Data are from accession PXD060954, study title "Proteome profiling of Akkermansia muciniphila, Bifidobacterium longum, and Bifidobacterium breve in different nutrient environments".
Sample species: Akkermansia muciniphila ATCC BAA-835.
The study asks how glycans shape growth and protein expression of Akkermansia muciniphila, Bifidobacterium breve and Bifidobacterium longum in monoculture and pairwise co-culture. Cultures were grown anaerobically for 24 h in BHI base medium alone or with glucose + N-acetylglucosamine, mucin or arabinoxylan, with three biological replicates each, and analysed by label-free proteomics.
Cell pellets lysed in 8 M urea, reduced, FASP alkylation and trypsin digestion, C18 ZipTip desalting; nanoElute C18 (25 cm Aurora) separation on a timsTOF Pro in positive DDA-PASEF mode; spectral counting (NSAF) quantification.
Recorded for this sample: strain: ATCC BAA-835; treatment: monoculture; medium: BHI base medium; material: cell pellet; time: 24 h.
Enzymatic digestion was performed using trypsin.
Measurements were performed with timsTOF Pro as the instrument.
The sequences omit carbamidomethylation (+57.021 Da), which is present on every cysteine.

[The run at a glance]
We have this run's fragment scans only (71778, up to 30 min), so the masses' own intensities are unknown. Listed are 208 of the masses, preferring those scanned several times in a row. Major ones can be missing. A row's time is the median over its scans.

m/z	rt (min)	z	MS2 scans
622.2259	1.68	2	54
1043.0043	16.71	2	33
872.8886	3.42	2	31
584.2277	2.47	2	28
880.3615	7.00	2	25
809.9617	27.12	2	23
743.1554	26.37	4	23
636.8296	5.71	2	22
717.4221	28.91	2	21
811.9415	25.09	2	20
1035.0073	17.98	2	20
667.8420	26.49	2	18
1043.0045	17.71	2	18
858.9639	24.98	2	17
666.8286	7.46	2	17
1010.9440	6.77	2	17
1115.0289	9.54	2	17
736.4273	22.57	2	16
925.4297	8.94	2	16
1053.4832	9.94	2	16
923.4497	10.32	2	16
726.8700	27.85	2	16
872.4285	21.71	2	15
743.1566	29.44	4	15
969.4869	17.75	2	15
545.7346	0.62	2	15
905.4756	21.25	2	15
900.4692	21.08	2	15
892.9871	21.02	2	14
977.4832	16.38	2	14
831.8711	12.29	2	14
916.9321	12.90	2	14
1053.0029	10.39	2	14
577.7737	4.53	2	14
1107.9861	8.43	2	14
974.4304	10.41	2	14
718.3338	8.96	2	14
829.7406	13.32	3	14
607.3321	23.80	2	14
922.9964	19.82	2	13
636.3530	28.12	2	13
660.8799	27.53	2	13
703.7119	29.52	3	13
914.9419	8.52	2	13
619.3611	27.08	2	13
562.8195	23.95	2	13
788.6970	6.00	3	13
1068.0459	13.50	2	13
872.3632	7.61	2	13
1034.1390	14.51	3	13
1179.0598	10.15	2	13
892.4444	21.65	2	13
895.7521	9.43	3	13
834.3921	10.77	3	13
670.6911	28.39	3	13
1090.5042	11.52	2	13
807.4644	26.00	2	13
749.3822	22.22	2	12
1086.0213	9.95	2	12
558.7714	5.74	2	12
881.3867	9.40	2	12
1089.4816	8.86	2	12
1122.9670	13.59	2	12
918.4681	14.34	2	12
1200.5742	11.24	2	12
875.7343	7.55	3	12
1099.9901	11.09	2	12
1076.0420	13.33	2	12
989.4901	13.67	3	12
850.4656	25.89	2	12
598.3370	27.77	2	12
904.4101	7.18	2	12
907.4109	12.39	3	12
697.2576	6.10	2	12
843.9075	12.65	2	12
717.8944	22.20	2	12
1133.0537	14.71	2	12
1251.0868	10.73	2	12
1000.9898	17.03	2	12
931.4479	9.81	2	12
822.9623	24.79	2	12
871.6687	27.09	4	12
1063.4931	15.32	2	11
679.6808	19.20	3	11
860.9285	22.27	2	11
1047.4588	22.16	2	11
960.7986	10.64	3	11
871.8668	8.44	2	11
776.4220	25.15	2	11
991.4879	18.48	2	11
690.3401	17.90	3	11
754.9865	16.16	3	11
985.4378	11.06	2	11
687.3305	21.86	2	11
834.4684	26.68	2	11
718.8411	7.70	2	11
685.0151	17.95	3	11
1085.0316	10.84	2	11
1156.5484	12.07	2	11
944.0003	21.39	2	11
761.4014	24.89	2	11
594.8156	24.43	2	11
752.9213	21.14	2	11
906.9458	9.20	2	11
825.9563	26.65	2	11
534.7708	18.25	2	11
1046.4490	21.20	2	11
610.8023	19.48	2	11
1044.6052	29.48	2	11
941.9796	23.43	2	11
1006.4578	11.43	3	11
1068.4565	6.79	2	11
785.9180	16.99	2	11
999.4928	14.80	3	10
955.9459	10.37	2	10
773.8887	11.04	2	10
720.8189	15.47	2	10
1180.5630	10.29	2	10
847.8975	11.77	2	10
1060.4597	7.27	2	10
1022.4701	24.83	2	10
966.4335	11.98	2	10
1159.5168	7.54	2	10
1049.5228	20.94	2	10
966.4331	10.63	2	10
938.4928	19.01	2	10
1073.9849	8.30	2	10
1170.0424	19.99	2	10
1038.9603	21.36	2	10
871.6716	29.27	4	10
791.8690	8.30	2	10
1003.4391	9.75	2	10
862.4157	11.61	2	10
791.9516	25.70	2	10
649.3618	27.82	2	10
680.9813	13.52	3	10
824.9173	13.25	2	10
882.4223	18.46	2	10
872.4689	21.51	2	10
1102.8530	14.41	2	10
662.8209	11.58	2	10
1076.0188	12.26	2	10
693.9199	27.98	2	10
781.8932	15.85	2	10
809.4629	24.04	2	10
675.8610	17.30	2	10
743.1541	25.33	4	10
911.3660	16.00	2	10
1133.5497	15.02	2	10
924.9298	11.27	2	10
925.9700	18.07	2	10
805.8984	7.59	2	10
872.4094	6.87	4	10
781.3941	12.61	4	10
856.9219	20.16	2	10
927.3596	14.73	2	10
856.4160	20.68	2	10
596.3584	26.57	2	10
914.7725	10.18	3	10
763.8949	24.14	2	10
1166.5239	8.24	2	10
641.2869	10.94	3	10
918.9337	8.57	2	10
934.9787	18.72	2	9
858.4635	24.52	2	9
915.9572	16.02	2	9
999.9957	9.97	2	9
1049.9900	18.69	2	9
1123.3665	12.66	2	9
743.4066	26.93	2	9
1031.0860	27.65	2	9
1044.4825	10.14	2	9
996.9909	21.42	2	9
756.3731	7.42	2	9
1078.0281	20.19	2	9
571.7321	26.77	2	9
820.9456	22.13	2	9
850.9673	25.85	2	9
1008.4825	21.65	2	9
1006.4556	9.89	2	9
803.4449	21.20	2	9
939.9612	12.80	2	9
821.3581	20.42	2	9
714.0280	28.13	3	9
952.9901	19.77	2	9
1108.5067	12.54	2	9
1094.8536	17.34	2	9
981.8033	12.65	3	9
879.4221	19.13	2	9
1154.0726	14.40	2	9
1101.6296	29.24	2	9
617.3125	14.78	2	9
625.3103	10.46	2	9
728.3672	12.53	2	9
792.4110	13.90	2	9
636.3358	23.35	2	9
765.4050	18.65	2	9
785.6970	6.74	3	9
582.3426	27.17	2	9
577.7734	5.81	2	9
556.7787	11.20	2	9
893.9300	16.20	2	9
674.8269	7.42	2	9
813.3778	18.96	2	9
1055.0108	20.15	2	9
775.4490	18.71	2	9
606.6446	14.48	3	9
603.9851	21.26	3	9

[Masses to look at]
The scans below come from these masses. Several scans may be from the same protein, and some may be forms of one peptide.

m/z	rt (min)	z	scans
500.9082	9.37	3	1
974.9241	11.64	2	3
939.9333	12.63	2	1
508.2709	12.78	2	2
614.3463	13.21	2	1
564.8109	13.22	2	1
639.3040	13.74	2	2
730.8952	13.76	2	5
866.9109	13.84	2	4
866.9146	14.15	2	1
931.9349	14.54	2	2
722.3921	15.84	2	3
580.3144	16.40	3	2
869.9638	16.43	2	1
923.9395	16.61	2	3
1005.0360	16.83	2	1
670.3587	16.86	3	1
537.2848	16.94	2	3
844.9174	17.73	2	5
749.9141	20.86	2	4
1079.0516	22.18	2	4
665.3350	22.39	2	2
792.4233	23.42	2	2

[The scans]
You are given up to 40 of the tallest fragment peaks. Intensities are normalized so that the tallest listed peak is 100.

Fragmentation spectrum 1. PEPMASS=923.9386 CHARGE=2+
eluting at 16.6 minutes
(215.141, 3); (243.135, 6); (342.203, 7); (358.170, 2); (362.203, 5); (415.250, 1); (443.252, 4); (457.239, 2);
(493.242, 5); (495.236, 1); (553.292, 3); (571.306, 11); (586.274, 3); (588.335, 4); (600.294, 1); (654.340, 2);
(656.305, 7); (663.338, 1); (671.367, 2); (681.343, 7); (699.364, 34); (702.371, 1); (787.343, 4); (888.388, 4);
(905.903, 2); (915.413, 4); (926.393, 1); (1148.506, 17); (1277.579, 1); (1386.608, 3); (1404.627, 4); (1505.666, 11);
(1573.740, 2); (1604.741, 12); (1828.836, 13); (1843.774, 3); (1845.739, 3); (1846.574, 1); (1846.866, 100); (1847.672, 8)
Putative IDs:
* IEVTQQPYTMYMSQK | 99%
Source protein: Trypsin-like protein serine protease typically periplasmic contain C-terminal PDZ domain-like protein (Amuc_0670, B2UPX2)
Annotated peaks:
  215.141 a2
  243.135 b2
  342.203 b3
  358.170 internal TQQ
  362.203 y3
  443.252 b4
  457.239 internal VTQQ
  493.242 y4
  553.292 b5-H2O
  571.306 b5
  656.305 y5
  671.367 a6
  699.364 b6
  787.343 y6
  888.388 y7
  915.413 prec-NH3++
  1148.506 y9
  1386.608 y11-H2O
  1404.627 y11
  1505.666 y12
  1604.741 y13
  1846.866 prec

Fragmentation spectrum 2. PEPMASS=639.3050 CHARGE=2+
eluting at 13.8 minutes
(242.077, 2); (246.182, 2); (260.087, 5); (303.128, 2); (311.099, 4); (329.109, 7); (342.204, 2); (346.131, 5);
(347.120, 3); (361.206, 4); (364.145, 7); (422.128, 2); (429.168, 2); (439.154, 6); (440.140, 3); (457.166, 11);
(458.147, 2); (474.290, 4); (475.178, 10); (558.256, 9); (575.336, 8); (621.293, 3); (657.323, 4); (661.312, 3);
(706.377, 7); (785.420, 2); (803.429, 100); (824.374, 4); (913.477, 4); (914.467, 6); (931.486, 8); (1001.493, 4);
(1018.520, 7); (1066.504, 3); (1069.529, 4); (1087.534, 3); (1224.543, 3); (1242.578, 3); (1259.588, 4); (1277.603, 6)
Putative IDs:
* DGSSQPMTLDVK | 99%
Source protein: Trypsin-like protein serine protease typically periplasmic contain C-terminal PDZ domain-like protein (Amuc_0670, B2UPX2)
Annotated peaks:
  242.077 b3-H2O
  246.182 y2
  260.087 b3
  303.128 internal SSQ
  329.109 b4-H2O
  347.120 b4
  361.206 y3
  457.166 b5-H2O
  458.147 b5-NH3
  474.290 y4
  475.178 b5
  558.256 internal PMTLD
  575.336 y5
  657.323 internal PMTLDV
  706.377 y6
  785.420 y7-H2O
  803.429 y7
  913.477 y8-H2O
  914.467 y8-NH3
  931.486 y8
  1001.493 y9-NH3
  1018.520 y9
  1087.534 y10-H2O
  1277.603 prec

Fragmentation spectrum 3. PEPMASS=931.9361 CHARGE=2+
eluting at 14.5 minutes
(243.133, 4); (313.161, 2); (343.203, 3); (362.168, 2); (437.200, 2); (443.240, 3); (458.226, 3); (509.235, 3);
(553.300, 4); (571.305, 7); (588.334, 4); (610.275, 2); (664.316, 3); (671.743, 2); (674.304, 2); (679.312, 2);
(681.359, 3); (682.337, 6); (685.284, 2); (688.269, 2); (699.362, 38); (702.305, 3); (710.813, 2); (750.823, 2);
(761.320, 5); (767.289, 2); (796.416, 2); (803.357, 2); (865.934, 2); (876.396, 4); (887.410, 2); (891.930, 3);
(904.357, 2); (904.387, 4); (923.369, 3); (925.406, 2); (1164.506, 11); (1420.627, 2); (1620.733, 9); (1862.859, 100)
Relative to scan 1, the neutral mass is about 16.00 Da heavier. The peaks in common include that scan's b2, b5 and b6. Shifted by that mass: scan 1's y4 to 509.235, y6 to 803.357, y7 to 904.387, y9 to 1164.506, y11 to 1420.627.
Putative IDs:
* IEVTQQPYTMYM[+15.9949]SQK | 95%
Source protein: Trypsin-like protein serine protease typically periplasmic contain C-terminal PDZ domain-like protein (Amuc_0670, B2UPX2)
Annotated peaks:
  243.133 b2
  362.168 internal PYT
  458.226 internal EVTQ
  509.235 y4
  553.300 b5-H2O
  571.305 b5
  681.359 b6-H2O
  682.337 b6-NH3
  699.362 b6
  702.305 y11-NH3++
  710.813 y11++
  796.416 b7
  803.357 y6
  904.387 y7
  1164.506 y9
  1420.627 y11
  1620.733 y13
  1862.859 prec

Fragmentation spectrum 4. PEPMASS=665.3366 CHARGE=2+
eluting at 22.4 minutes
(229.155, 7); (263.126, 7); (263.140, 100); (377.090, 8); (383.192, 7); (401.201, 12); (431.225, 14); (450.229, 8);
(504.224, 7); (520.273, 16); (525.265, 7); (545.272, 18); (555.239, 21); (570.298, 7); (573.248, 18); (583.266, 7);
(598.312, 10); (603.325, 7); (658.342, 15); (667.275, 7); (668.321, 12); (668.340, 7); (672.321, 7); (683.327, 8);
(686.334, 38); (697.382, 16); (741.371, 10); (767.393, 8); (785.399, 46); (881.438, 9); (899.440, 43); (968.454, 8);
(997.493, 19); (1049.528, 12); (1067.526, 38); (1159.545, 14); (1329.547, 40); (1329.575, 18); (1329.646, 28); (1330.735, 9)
Putative IDs:
* SALEGDLVNPAPF | 99%
Source protein: Trypsin-like protein serine protease typically periplasmic contain C-terminal PDZ domain-like protein (Amuc_0670, B2UPX2)
Annotated peaks:
  263.140 y2
  383.192 b4-H2O
  401.201 b4
  431.225 y4
  545.272 y5
  555.239 b6-H2O
  573.248 b6
  668.321 b7-H2O
  686.334 b7
  767.393 b8-H2O
  785.399 b8
  881.438 b9-H2O
  899.440 b9
  1049.528 b11-H2O
  1067.526 b11

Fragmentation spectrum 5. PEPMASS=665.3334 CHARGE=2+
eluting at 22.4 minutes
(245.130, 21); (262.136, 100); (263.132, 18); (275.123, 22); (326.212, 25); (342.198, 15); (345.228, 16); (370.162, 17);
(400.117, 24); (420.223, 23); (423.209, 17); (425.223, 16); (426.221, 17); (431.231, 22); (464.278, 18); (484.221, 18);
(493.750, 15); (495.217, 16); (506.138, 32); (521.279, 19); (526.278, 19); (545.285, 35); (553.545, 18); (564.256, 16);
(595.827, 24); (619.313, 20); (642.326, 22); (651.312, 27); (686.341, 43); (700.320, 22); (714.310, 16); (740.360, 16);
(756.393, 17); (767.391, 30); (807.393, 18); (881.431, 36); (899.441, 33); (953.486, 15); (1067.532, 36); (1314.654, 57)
Same precursor as scan 4 and at about the same time. Recurring here: that scan's b7, b9, b11 and y4.
Putative IDs:
* SALEGDLVNPAPF | 65%
Source protein: Trypsin-like protein serine protease typically periplasmic contain C-terminal PDZ domain-like protein (Amuc_0670, B2UPX2), if the peptide is right
Annotated peaks:
  245.130 y2-H2O
  431.231 y4
  686.341 b7
  767.391 b8-H2O
  881.431 b9-H2O
  899.441 b9
  1067.532 b11

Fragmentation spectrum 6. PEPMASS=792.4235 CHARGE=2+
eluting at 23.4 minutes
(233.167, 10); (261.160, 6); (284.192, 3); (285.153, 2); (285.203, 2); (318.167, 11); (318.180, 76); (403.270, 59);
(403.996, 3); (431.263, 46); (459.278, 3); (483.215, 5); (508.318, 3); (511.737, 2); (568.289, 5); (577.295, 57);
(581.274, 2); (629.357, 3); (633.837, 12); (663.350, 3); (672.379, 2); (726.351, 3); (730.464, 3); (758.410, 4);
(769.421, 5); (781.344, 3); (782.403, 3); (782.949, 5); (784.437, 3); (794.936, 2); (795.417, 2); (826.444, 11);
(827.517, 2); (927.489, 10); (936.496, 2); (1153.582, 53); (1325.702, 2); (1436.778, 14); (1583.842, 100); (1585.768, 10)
Putative IDs:
* FLGLPETGGGFYVVK | 99%
Source protein: Trypsin-like protein serine protease typically periplasmic contain C-terminal PDZ domain-like protein (Amuc_0670, B2UPX2)
Annotated peaks:
  233.167 a2
  261.160 b2
  318.180 b3
  403.270 a4
  431.263 b4
  508.318 y4
  568.289 y11-H2O++
  577.295 y11++
  633.837 y12++
  758.410 b7
  769.421 y7
  826.444 y8
  927.489 y9
  1153.582 y11
  1436.778 y14
  1583.842 prec

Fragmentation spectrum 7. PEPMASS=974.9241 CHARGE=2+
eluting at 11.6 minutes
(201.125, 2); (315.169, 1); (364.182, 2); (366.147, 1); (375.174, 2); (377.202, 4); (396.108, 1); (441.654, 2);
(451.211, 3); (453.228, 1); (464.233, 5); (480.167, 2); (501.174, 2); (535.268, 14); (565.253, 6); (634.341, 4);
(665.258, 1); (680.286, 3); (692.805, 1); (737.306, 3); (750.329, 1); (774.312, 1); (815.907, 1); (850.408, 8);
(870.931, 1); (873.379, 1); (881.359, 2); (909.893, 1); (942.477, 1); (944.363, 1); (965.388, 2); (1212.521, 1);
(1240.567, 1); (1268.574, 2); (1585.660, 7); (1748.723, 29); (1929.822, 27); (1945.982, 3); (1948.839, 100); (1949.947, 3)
Putative IDs: unassigned

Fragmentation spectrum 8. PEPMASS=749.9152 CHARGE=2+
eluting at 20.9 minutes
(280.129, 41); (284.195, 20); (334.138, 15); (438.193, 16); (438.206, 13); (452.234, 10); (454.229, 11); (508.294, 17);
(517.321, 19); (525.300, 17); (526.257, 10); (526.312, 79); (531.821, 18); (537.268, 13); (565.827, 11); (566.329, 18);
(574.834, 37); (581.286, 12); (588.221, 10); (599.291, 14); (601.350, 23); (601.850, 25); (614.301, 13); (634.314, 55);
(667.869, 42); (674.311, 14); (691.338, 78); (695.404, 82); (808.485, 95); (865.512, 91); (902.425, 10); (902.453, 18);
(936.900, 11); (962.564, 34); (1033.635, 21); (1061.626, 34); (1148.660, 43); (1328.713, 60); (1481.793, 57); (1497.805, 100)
Putative IDs:
* GLIKDPALGPVSANF | 99%
Source protein: Trypsin-like protein serine protease typically periplasmic contain C-terminal PDZ domain-like protein (Amuc_0670, B2UPX2)
Annotated peaks:
  280.129 y2
  284.195 b3
  334.138 y3-NH3
  438.193 y4
  537.268 y5
  565.827 b12-H2O++
  566.329 b12-NH3++
  574.834 b12++
  601.350 b13-H2O++
  601.850 b13-H2O++ M+1
  634.314 y6
  674.311 y7-NH3
  691.338 y7
  695.404 b7
  808.485 b8
  865.512 b9
  962.564 b10
  1033.635 a11
  1061.626 b11
  1148.660 b12
  1328.713 y13

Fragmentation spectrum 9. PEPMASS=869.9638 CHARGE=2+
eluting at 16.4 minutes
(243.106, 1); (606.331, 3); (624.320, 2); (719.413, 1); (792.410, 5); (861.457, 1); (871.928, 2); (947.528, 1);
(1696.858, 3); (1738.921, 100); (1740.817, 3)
Putative IDs:
* HLNQLLDLPAPGGTHR | 90%
Source protein: Trypsin-like protein serine protease typically periplasmic contain C-terminal PDZ domain-like protein (Amuc_0670, B2UPX2)
Annotated peaks:
  606.331 b5
  624.320 y6
  719.413 b6
  792.410 y8
  861.457 prec-NH3++
  947.528 b8
  1738.921 prec

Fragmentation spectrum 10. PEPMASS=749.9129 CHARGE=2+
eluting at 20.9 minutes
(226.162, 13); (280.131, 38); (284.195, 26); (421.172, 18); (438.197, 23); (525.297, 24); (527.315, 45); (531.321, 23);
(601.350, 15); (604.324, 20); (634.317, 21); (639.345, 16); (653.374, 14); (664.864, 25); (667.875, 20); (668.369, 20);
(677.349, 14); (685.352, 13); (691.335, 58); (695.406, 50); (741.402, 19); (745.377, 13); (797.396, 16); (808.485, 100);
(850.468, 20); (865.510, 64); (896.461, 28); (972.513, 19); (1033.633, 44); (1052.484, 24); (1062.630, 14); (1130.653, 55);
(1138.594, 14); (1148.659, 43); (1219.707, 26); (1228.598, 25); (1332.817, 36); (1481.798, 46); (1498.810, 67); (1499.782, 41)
Same precursor as scan 8 and at about the same time. Recurring here: that scan's b7, b8, b9, b12, y2, y4, y6 and y7.
Putative IDs:
* GLIKDPALGPVSANF | 99%
Source protein: Trypsin-like protein serine protease typically periplasmic contain C-terminal PDZ domain-like protein (Amuc_0670, B2UPX2)
Annotated peaks:
  280.131 y2
  284.195 b3
  421.172 y4-NH3
  438.197 y4
  527.315 b5
  531.321 b11++
  601.350 b13-H2O++
  634.317 y6
  664.864 y13++
  691.335 y7
  695.406 b7
  741.402 prec-NH3++
  808.485 b8
  865.510 b9
  972.513 y10
  1130.653 b12-H2O
  1148.659 b12
  1219.707 b13

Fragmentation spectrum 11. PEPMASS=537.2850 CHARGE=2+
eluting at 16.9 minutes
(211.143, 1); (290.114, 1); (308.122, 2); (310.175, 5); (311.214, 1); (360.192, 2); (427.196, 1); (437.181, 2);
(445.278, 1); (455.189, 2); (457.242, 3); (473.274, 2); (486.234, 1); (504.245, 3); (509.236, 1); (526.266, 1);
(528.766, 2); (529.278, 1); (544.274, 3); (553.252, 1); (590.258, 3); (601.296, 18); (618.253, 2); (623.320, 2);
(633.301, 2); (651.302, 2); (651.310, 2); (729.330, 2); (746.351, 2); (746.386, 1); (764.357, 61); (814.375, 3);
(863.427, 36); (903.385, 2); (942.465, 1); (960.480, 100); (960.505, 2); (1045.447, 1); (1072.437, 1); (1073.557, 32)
Putative IDs:
* LPVYGSFYK | 99%
Source protein: Trypsin-like protein serine protease typically periplasmic contain C-terminal PDZ domain-like protein (Amuc_0670, B2UPX2)
Annotated peaks:
  211.143 b2
  290.114 internal YGS-H2O
  308.122 internal YGS
  310.175 y2
  360.192 internal PVY
  445.278 a4
  455.189 internal YGSF
  457.242 y3
  473.274 b4
  504.245 internal PVYGS
  526.266 y4-H2O
  544.274 y4
  601.296 y5
  651.310 internal PVYGSF
  746.351 y6-H2O
  746.386 b7-H2O
  764.357 y6
  863.427 y7
  942.465 y8-H2O
  960.480 y8
  1073.557 prec

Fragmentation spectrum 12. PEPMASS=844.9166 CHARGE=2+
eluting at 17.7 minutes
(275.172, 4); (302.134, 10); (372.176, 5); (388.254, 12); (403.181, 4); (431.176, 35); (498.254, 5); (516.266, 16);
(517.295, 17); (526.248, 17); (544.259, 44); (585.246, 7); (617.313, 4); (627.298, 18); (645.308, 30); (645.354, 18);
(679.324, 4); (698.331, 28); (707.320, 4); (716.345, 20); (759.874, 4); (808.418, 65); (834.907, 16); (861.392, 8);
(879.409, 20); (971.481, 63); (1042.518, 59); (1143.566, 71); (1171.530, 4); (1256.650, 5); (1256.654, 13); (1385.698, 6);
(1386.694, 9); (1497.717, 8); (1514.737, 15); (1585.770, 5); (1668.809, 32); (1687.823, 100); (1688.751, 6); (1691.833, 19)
Putative IDs: no reliable match
Several fragments fit a peptide of similar m/z: TAEELTAYYQELQK, 2+, precursor 843.91. Ions: y2 275.172, b3 302.134, y3 388.254, b4 431.176, y4 517.295, b5 544.259, b6 645.308, y5 645.354, b7 716.345, y6 808.418, b8 879.409, y7 971.481, y8 1042.518, y9 1143.566, y10 1256.654, y11 1385.698, y12 1514.737, y13 1585.770

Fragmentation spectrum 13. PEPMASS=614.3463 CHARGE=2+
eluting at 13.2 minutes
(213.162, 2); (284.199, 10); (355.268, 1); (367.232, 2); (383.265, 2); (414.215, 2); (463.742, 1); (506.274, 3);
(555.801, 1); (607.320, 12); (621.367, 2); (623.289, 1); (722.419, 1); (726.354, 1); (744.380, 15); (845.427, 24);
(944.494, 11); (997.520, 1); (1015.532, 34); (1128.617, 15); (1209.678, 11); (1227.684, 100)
Putative IDs:
* VLAVTHTMISR | 99%
Source protein: Trypsin-like protein serine protease typically periplasmic contain C-terminal PDZ domain-like protein (Amuc_0670, B2UPX2)
Annotated peaks:
  213.162 b2
  284.199 b3
  355.268 a4
  383.265 b4
  414.215 y7-H2O++
  463.742 y8-H2O++
  506.274 y4
  555.801 y10-H2O++
  607.320 y5
  621.367 b6
  722.419 b7
  744.380 y6
  845.427 y7
  944.494 y8
  997.520 y9-H2O
  1015.532 y9
  1128.617 y10
  1227.684 prec

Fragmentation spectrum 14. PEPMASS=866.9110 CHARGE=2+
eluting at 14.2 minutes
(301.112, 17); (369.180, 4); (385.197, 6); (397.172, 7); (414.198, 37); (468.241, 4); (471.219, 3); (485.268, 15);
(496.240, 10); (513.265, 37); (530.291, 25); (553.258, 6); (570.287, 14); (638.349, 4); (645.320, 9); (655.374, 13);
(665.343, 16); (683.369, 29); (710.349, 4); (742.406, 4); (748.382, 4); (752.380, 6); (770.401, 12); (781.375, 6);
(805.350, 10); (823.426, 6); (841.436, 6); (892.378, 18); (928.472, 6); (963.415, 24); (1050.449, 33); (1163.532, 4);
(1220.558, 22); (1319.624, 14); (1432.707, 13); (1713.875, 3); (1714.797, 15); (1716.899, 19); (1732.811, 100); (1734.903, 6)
Putative IDs:
* GNELVGLSASCDPSAQK | 99%
Source protein: Trypsin-like protein serine protease typically periplasmic contain C-terminal PDZ domain-like protein (Amuc_0670, B2UPX2)
Annotated peaks:
  301.112 b3
  397.172 b4-NH3
  414.198 b4
  485.268 a5
  496.240 b5-NH3
  513.265 b5
  530.291 y5
  553.258 b6-NH3
  570.287 b6
  645.320 y6
  655.374 a7
  683.369 b7
  742.406 a8
  770.401 b8
  781.375 y15++
  805.350 y7
  823.426 b9-H2O
  841.436 b9
  892.378 y8
  928.472 b10
  963.415 y9
  1050.449 y10
  1163.532 y11
  1220.558 y12
  1319.624 y13
  1432.707 y14
  1732.811 prec

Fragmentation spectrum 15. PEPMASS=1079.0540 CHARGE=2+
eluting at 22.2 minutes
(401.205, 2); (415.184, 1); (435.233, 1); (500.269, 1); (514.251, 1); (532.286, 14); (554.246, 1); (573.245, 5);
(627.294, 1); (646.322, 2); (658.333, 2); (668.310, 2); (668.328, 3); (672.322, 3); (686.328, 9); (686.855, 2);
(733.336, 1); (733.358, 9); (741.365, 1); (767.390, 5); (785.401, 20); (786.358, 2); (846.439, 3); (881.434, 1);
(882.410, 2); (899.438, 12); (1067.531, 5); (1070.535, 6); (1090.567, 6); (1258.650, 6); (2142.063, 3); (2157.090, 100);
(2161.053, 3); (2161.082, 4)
Against scan 4, this peptide measures about 827.43 Da heavier. Recurring here: scan 4's b4, b6, b7, b8, b9 and b11. Moved by the same mass: scan 4's y2 to 1090.567 (y9 here), y4 to 1258.650 (y11 here).
Putative IDs:
* SALEGDLVNPAPFISNPPYR | 99%
Source protein: Trypsin-like protein serine protease typically periplasmic contain C-terminal PDZ domain-like protein (Amuc_0670, B2UPX2)
Annotated peaks:
  401.205 b4
  435.233 y3
  532.286 y4
  573.245 b6
  646.322 y5
  658.333 a7
  668.328 b7-H2O
  686.328 b7
  686.855 y12++
  733.358 y6
  767.390 b8-H2O
  785.401 b8
  846.439 y7
  881.434 b9-H2O
  882.410 b9-NH3
  899.438 b9
  1067.531 b11
  1070.535 prec-NH3++
  1090.567 y9
  1258.650 y11
  2157.090 prec

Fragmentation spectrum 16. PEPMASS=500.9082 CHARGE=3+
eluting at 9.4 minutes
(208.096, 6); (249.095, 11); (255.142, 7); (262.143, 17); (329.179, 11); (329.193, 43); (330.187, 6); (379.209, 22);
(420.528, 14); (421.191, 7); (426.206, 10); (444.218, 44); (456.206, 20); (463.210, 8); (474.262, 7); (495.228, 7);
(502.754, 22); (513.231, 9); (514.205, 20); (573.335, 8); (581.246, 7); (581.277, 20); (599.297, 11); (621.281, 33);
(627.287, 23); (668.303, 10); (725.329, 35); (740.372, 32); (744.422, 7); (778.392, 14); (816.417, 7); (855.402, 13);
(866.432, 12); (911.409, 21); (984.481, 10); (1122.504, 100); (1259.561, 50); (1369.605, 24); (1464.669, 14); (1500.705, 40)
Putative IDs: no peptide assigned

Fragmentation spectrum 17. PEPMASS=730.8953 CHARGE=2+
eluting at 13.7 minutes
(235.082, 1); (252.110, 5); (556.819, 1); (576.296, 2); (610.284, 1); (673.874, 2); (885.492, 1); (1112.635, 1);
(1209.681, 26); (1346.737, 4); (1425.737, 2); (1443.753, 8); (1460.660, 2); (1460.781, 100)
Putative IDs:
* NHPPLNLVEATQK | 90%
Source protein: Trypsin-like protein serine protease typically periplasmic contain C-terminal PDZ domain-like protein (Amuc_0670, B2UPX2)
Annotated peaks:
  235.082 b2-NH3
  252.110 b2
  556.819 y10++
  576.296 y5
  673.874 y12++
  885.492 b8
  1112.635 y10
  1209.681 y11
  1346.737 y12
  1460.781 prec

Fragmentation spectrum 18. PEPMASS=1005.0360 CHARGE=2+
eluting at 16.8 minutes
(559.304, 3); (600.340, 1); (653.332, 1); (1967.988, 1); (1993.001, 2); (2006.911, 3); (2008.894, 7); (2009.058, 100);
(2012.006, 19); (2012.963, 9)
Putative IDs:
* AGVRPGDVVESVNGIPLDSK | 60%
Source protein: Trypsin-like protein serine protease typically periplasmic contain C-terminal PDZ domain-like protein (Amuc_0670, B2UPX2), if the peptide is right
Annotated peaks:
  559.304 y5
  653.332 b7
  2009.058 prec

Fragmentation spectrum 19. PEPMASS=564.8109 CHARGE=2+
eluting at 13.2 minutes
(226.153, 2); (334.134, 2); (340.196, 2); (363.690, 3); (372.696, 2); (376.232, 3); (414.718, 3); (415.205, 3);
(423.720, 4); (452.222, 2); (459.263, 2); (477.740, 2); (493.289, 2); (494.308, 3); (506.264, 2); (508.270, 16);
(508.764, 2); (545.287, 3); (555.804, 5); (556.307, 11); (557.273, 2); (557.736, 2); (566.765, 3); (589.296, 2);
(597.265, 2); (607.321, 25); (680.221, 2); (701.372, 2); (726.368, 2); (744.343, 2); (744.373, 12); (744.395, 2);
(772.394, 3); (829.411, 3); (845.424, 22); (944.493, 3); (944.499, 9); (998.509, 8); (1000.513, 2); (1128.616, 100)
Compared with scan 13, the neutral mass is about 99.07 Da lighter. Recurring here: that scan's y5, y6, y7 and y8.
Putative IDs:
* LAVTHTMISR | 99%
Source protein: Trypsin-like protein serine protease typically periplasmic contain C-terminal PDZ domain-like protein (Amuc_0670, B2UPX2)
Annotated peaks:
  363.690 y6-H2O++
  372.696 y6++
  508.270 y9++
  555.804 prec-H2O++
  556.307 prec-NH3++
  607.321 y5
  726.368 y6-H2O
  744.373 y6
  845.424 y7
  944.499 y8
  998.509 y9-NH3
  1128.616 prec

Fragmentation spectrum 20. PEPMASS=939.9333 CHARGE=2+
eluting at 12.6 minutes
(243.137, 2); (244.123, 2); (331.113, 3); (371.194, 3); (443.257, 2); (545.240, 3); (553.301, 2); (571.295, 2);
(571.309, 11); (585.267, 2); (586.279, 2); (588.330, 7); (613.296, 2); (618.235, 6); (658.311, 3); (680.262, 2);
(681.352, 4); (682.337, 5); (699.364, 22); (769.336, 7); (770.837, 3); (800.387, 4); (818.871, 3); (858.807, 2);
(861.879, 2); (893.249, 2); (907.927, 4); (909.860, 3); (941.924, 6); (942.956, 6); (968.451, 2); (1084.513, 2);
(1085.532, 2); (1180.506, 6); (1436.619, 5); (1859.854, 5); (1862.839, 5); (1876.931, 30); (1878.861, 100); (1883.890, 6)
Compared with scan 3, this peptide measures about 15.99 Da heavier. Recurring here: scan 3's b2, b5 and b6. Shifted by that mass: that scan's y9 to 1180.506, y11 to 1436.619.
Putative IDs:
* IEVTQQPYTM[+15.9949]YM[+15.9949]SQK | 90%
Source protein: Trypsin-like protein serine protease typically periplasmic contain C-terminal PDZ domain-like protein (Amuc_0670, B2UPX2)
Annotated peaks:
  243.137 b2
  443.257 b4
  553.301 b5-H2O
  571.309 b5
  681.352 b6-H2O
  682.337 b6-NH3
  699.364 b6
  769.336 y12++
  818.871 y13++
  1180.506 y9
  1436.619 y11
  1878.861 prec

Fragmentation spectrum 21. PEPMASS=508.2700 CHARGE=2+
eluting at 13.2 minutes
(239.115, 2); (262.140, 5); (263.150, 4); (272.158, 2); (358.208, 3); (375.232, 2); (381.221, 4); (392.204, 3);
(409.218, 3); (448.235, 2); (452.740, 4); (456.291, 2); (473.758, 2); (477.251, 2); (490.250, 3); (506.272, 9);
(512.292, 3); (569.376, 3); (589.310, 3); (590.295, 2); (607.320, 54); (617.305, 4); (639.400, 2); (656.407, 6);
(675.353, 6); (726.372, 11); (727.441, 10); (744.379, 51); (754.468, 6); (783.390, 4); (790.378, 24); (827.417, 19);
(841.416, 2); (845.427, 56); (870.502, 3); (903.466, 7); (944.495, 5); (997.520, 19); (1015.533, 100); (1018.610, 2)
Compared with scan 19, the neutral mass is about 113.08 Da lighter. The peaks in common include scan 19's y5, y6, y7 and y8.
Putative IDs:
* AVTHTMISR | 99%
Source protein: Trypsin-like protein serine protease typically periplasmic contain C-terminal PDZ domain-like protein (Amuc_0670, B2UPX2)
Annotated peaks:
  239.115 internal TH
  272.158 b3
  358.208 y3-NH3
  375.232 y3
  381.221 a4
  409.218 b4
  506.272 y4
  589.310 y5-H2O
  590.295 y5-NH3
  607.320 y5
  726.372 y6-H2O
  744.379 y6
  827.417 y7-H2O
  841.416 b8
  845.427 y7
  944.495 y8
  1015.533 prec

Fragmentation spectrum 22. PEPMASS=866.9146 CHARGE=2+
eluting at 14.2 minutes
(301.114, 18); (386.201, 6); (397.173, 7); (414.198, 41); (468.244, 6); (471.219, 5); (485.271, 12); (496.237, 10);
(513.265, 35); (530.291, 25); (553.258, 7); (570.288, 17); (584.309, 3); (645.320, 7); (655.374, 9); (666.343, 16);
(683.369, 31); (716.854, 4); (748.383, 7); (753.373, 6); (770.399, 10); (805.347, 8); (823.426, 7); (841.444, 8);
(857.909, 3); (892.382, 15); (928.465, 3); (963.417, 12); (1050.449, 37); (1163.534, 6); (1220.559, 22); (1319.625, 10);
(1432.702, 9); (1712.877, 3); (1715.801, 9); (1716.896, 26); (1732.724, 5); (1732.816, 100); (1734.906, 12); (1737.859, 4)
Same precursor as scan 14 and at about the same time. The peaks in common include that scan's y7, y8, y9, y10, y11, y12, y13 and y14.
Putative IDs:
* GNELVGLSASCDPSAQK | 98%
Source protein: Trypsin-like protein serine protease typically periplasmic contain C-terminal PDZ domain-like protein (Amuc_0670, B2UPX2)
Annotated peaks:
  301.114 b3
  386.201 a4
  397.173 b4-NH3
  414.198 b4
  485.271 a5
  496.237 b5-NH3
  513.265 b5
  530.291 y5
  553.258 b6-NH3
  570.288 b6
  645.320 y6
  655.374 a7
  666.343 b7-NH3
  683.369 b7
  716.854 y14++
  753.373 b8-NH3
  770.399 b8
  805.347 y7
  823.426 b9-H2O
  841.444 b9
  857.909 prec-H2O++
  892.382 y8
  928.465 b10
  963.417 y9
  1050.449 y10
  1163.534 y11
  1220.559 y12
  1319.625 y13
  1432.702 y14
  1732.816 prec

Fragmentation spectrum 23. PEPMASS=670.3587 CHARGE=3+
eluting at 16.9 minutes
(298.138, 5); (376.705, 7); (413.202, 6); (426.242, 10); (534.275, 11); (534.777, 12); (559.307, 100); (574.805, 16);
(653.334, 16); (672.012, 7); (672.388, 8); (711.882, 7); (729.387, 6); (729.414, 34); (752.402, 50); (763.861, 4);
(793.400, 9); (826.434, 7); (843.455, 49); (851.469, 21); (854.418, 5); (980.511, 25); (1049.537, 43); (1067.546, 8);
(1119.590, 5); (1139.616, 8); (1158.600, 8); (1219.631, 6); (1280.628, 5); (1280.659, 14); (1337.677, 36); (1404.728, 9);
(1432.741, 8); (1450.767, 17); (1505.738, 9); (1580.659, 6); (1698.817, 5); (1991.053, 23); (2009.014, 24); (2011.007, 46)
Putative IDs:
* AGVRPGDVVESVNGIPLDSK | 90%
Source protein: Trypsin-like protein serine protease typically periplasmic contain C-terminal PDZ domain-like protein (Amuc_0670, B2UPX2)
Annotated peaks:
  376.705 b8++
  413.202 internal PLDS
  426.242 b9++
  534.275 b11++
  534.777 b11++ M+1
  559.307 y5
  574.805 b12-H2O++
  653.334 b7
  672.388 y6
  729.414 y7
  752.402 b8
  826.434 y8-NH3
  843.455 y8
  851.469 b9
  980.511 b10
  1049.537 b11-H2O
  1067.546 b11
  1158.600 y11
  1280.659 b13
  1337.677 b14
  1432.741 b15-H2O
  1450.767 b15

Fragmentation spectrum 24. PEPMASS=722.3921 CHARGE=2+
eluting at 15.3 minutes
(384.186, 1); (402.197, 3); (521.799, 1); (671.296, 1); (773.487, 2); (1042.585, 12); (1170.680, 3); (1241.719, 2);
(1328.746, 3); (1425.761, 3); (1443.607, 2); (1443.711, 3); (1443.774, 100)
Putative IDs:
* DSAKPGDTITLGIR | 90%
Source protein: Trypsin-like protein serine protease typically periplasmic contain C-terminal PDZ domain-like protein (Amuc_0670, B2UPX2)
Annotated peaks:
  384.186 b4-H2O
  402.197 b4
  521.799 y10++
  671.296 b7
  773.487 y7
  1042.585 y10
  1170.680 y11
  1241.719 y12
  1328.746 y13
  1443.774 prec

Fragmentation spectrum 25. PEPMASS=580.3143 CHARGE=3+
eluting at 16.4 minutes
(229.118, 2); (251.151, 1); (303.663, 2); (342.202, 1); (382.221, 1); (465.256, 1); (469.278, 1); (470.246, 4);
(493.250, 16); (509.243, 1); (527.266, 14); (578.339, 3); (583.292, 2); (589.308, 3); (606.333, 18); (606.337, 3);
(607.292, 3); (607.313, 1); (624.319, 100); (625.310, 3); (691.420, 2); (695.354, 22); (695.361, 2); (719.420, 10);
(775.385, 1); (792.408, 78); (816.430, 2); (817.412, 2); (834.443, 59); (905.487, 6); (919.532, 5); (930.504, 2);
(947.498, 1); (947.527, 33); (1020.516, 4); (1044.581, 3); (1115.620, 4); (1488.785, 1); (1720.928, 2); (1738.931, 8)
The same neutral mass as scan 9, at another charge and at about the same time. The peaks in common include that scan's b5, b6, b8, y6 and y8.
Putative IDs:
* HLNQLLDLPAPGGTHR | 99%
Source protein: Trypsin-like protein serine protease typically periplasmic contain C-terminal PDZ domain-like protein (Amuc_0670, B2UPX2)
Annotated peaks:
  229.118 internal LD
  251.151 b2
  342.202 internal LLD
  465.256 b8-H2O++
  469.278 internal LNQL
  470.246 y4
  493.250 b4
  527.266 y5
  578.339 a5
  589.308 b5-NH3
  606.337 b5
  607.292 y6-NH3
  624.319 y6
  691.420 a6
  695.361 y7
  719.420 b6
  775.385 y8-NH3
  792.408 y8
  816.430 b7-H2O
  817.412 b7-NH3
  834.443 b7
  905.487 y9
  919.532 a8
  930.504 b8-NH3
  947.527 b8
  1020.516 y10
  1044.581 b9
  1115.620 b10
  1488.785 y14
  1738.931 prec

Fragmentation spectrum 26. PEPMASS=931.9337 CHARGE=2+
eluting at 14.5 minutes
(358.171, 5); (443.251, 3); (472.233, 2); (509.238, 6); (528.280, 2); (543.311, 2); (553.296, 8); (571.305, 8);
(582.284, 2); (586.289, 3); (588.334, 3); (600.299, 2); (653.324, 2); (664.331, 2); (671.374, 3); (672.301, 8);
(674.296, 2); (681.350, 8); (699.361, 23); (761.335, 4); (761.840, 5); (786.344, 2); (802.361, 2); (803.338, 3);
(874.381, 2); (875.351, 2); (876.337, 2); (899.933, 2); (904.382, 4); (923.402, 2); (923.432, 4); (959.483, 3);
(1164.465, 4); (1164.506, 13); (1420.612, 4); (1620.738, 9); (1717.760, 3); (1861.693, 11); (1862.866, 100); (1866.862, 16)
The same precursor as scan 3 and at about the same time. The peaks in common include scan 3's b5, b6, y4, y7, y9, y11 and y13.
Putative IDs:
* IEVTQQPYTMYM[+15.9949]SQK | 99%
Source protein: Trypsin-like protein serine protease typically periplasmic contain C-terminal PDZ domain-like protein (Amuc_0670, B2UPX2)
Annotated peaks:
  358.171 internal TQQ
  443.251 b4
  509.238 y4
  543.311 a5
  553.296 b5-H2O
  571.305 b5
  671.374 a6
  672.301 y5
  681.350 b6-H2O
  699.361 b6
  761.335 y12++
  761.840 y12++ M+1
  802.361 y13-NH3++
  803.338 y6
  899.933 prec-CH4SO++
  904.382 y7
  923.432 prec-NH3++
  959.483 b8
  1164.506 y9
  1420.612 y11
  1620.738 y13
  1862.866 prec

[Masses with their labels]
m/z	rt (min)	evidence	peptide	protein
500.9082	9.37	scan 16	not assigned	-
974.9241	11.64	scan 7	not assigned	-
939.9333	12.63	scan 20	IEVTQQPYTM[+15.9949]YM[+15.9949]SQK	Trypsin-like protein serine protease typically periplasmic contain C-terminal PDZ domain-like protein (B2UPX2)
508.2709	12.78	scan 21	AVTHTMISR	Trypsin-like protein serine protease typically periplasmic contain C-terminal PDZ domain-like protein (B2UPX2)
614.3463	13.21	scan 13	VLAVTHTMISR	Trypsin-like protein serine protease typically periplasmic contain C-terminal PDZ domain-like protein (B2UPX2)
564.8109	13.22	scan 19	LAVTHTMISR	Trypsin-like protein serine protease typically periplasmic contain C-terminal PDZ domain-like protein (B2UPX2)
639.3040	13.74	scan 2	DGSSQPMTLDVK	Trypsin-like protein serine protease typically periplasmic contain C-terminal PDZ domain-like protein (B2UPX2)
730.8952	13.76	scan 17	NHPPLNLVEATQK	Trypsin-like protein serine protease typically periplasmic contain C-terminal PDZ domain-like protein (B2UPX2)
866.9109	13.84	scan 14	GNELVGLSASCDPSAQK	Trypsin-like protein serine protease typically periplasmic contain C-terminal PDZ domain-like protein (B2UPX2)
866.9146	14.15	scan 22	GNELVGLSASCDPSAQK	Trypsin-like protein serine protease typically periplasmic contain C-terminal PDZ domain-like protein (B2UPX2)
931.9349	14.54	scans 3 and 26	IEVTQQPYTMYM[+15.9949]SQK	Trypsin-like protein serine protease typically periplasmic contain C-terminal PDZ domain-like protein (B2UPX2)
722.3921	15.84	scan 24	DSAKPGDTITLGIR	Trypsin-like protein serine protease typically periplasmic contain C-terminal PDZ domain-like protein (B2UPX2)
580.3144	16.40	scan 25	HLNQLLDLPAPGGTHR	Trypsin-like protein serine protease typically periplasmic contain C-terminal PDZ domain-like protein (B2UPX2)
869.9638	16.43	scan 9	HLNQLLDLPAPGGTHR	Trypsin-like protein serine protease typically periplasmic contain C-terminal PDZ domain-like protein (B2UPX2)
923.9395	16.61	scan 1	IEVTQQPYTMYMSQK	Trypsin-like protein serine protease typically periplasmic contain C-terminal PDZ domain-like protein (B2UPX2)
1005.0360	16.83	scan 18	AGVRPGDVVESVNGIPLDSK (uncertain)	Trypsin-like protein serine protease typically periplasmic contain C-terminal PDZ domain-like protein (B2UPX2), if the peptide is right
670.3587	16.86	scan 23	AGVRPGDVVESVNGIPLDSK	Trypsin-like protein serine protease typically periplasmic contain C-terminal PDZ domain-like protein (B2UPX2)
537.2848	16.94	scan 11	LPVYGSFYK	Trypsin-like protein serine protease typically periplasmic contain C-terminal PDZ domain-like protein (B2UPX2)
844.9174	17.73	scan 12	not assigned	-
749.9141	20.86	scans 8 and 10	GLIKDPALGPVSANF	Trypsin-like protein serine protease typically periplasmic contain C-terminal PDZ domain-like protein (B2UPX2)
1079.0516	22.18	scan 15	SALEGDLVNPAPFISNPPYR	Trypsin-like protein serine protease typically periplasmic contain C-terminal PDZ domain-like protein (B2UPX2)
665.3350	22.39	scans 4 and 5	SALEGDLVNPAPF	Trypsin-like protein serine protease typically periplasmic contain C-terminal PDZ domain-like protein (B2UPX2)
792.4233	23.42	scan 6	FLGLPETGGGFYVVK	Trypsin-like protein serine protease typically periplasmic contain C-terminal PDZ domain-like protein (B2UPX2)

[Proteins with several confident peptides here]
- Scans 1, 2, 3, 4, 6, 8, 9, 10, 11, 13, 14, 15, 17, 19, 20, 21, 22, 23, 24, 25 and 26: 15 peptides of Trypsin-like protein serine protease typically periplasmic contain C-terminal PDZ domain-like protein (Amuc_0670, B2UPX2). These scans cover residues 220-247, 278-336, 340-353, 358-369, 373-392, 416-428 and 476-506 of its 526 residues. Scans 5 and 18 may belong here too.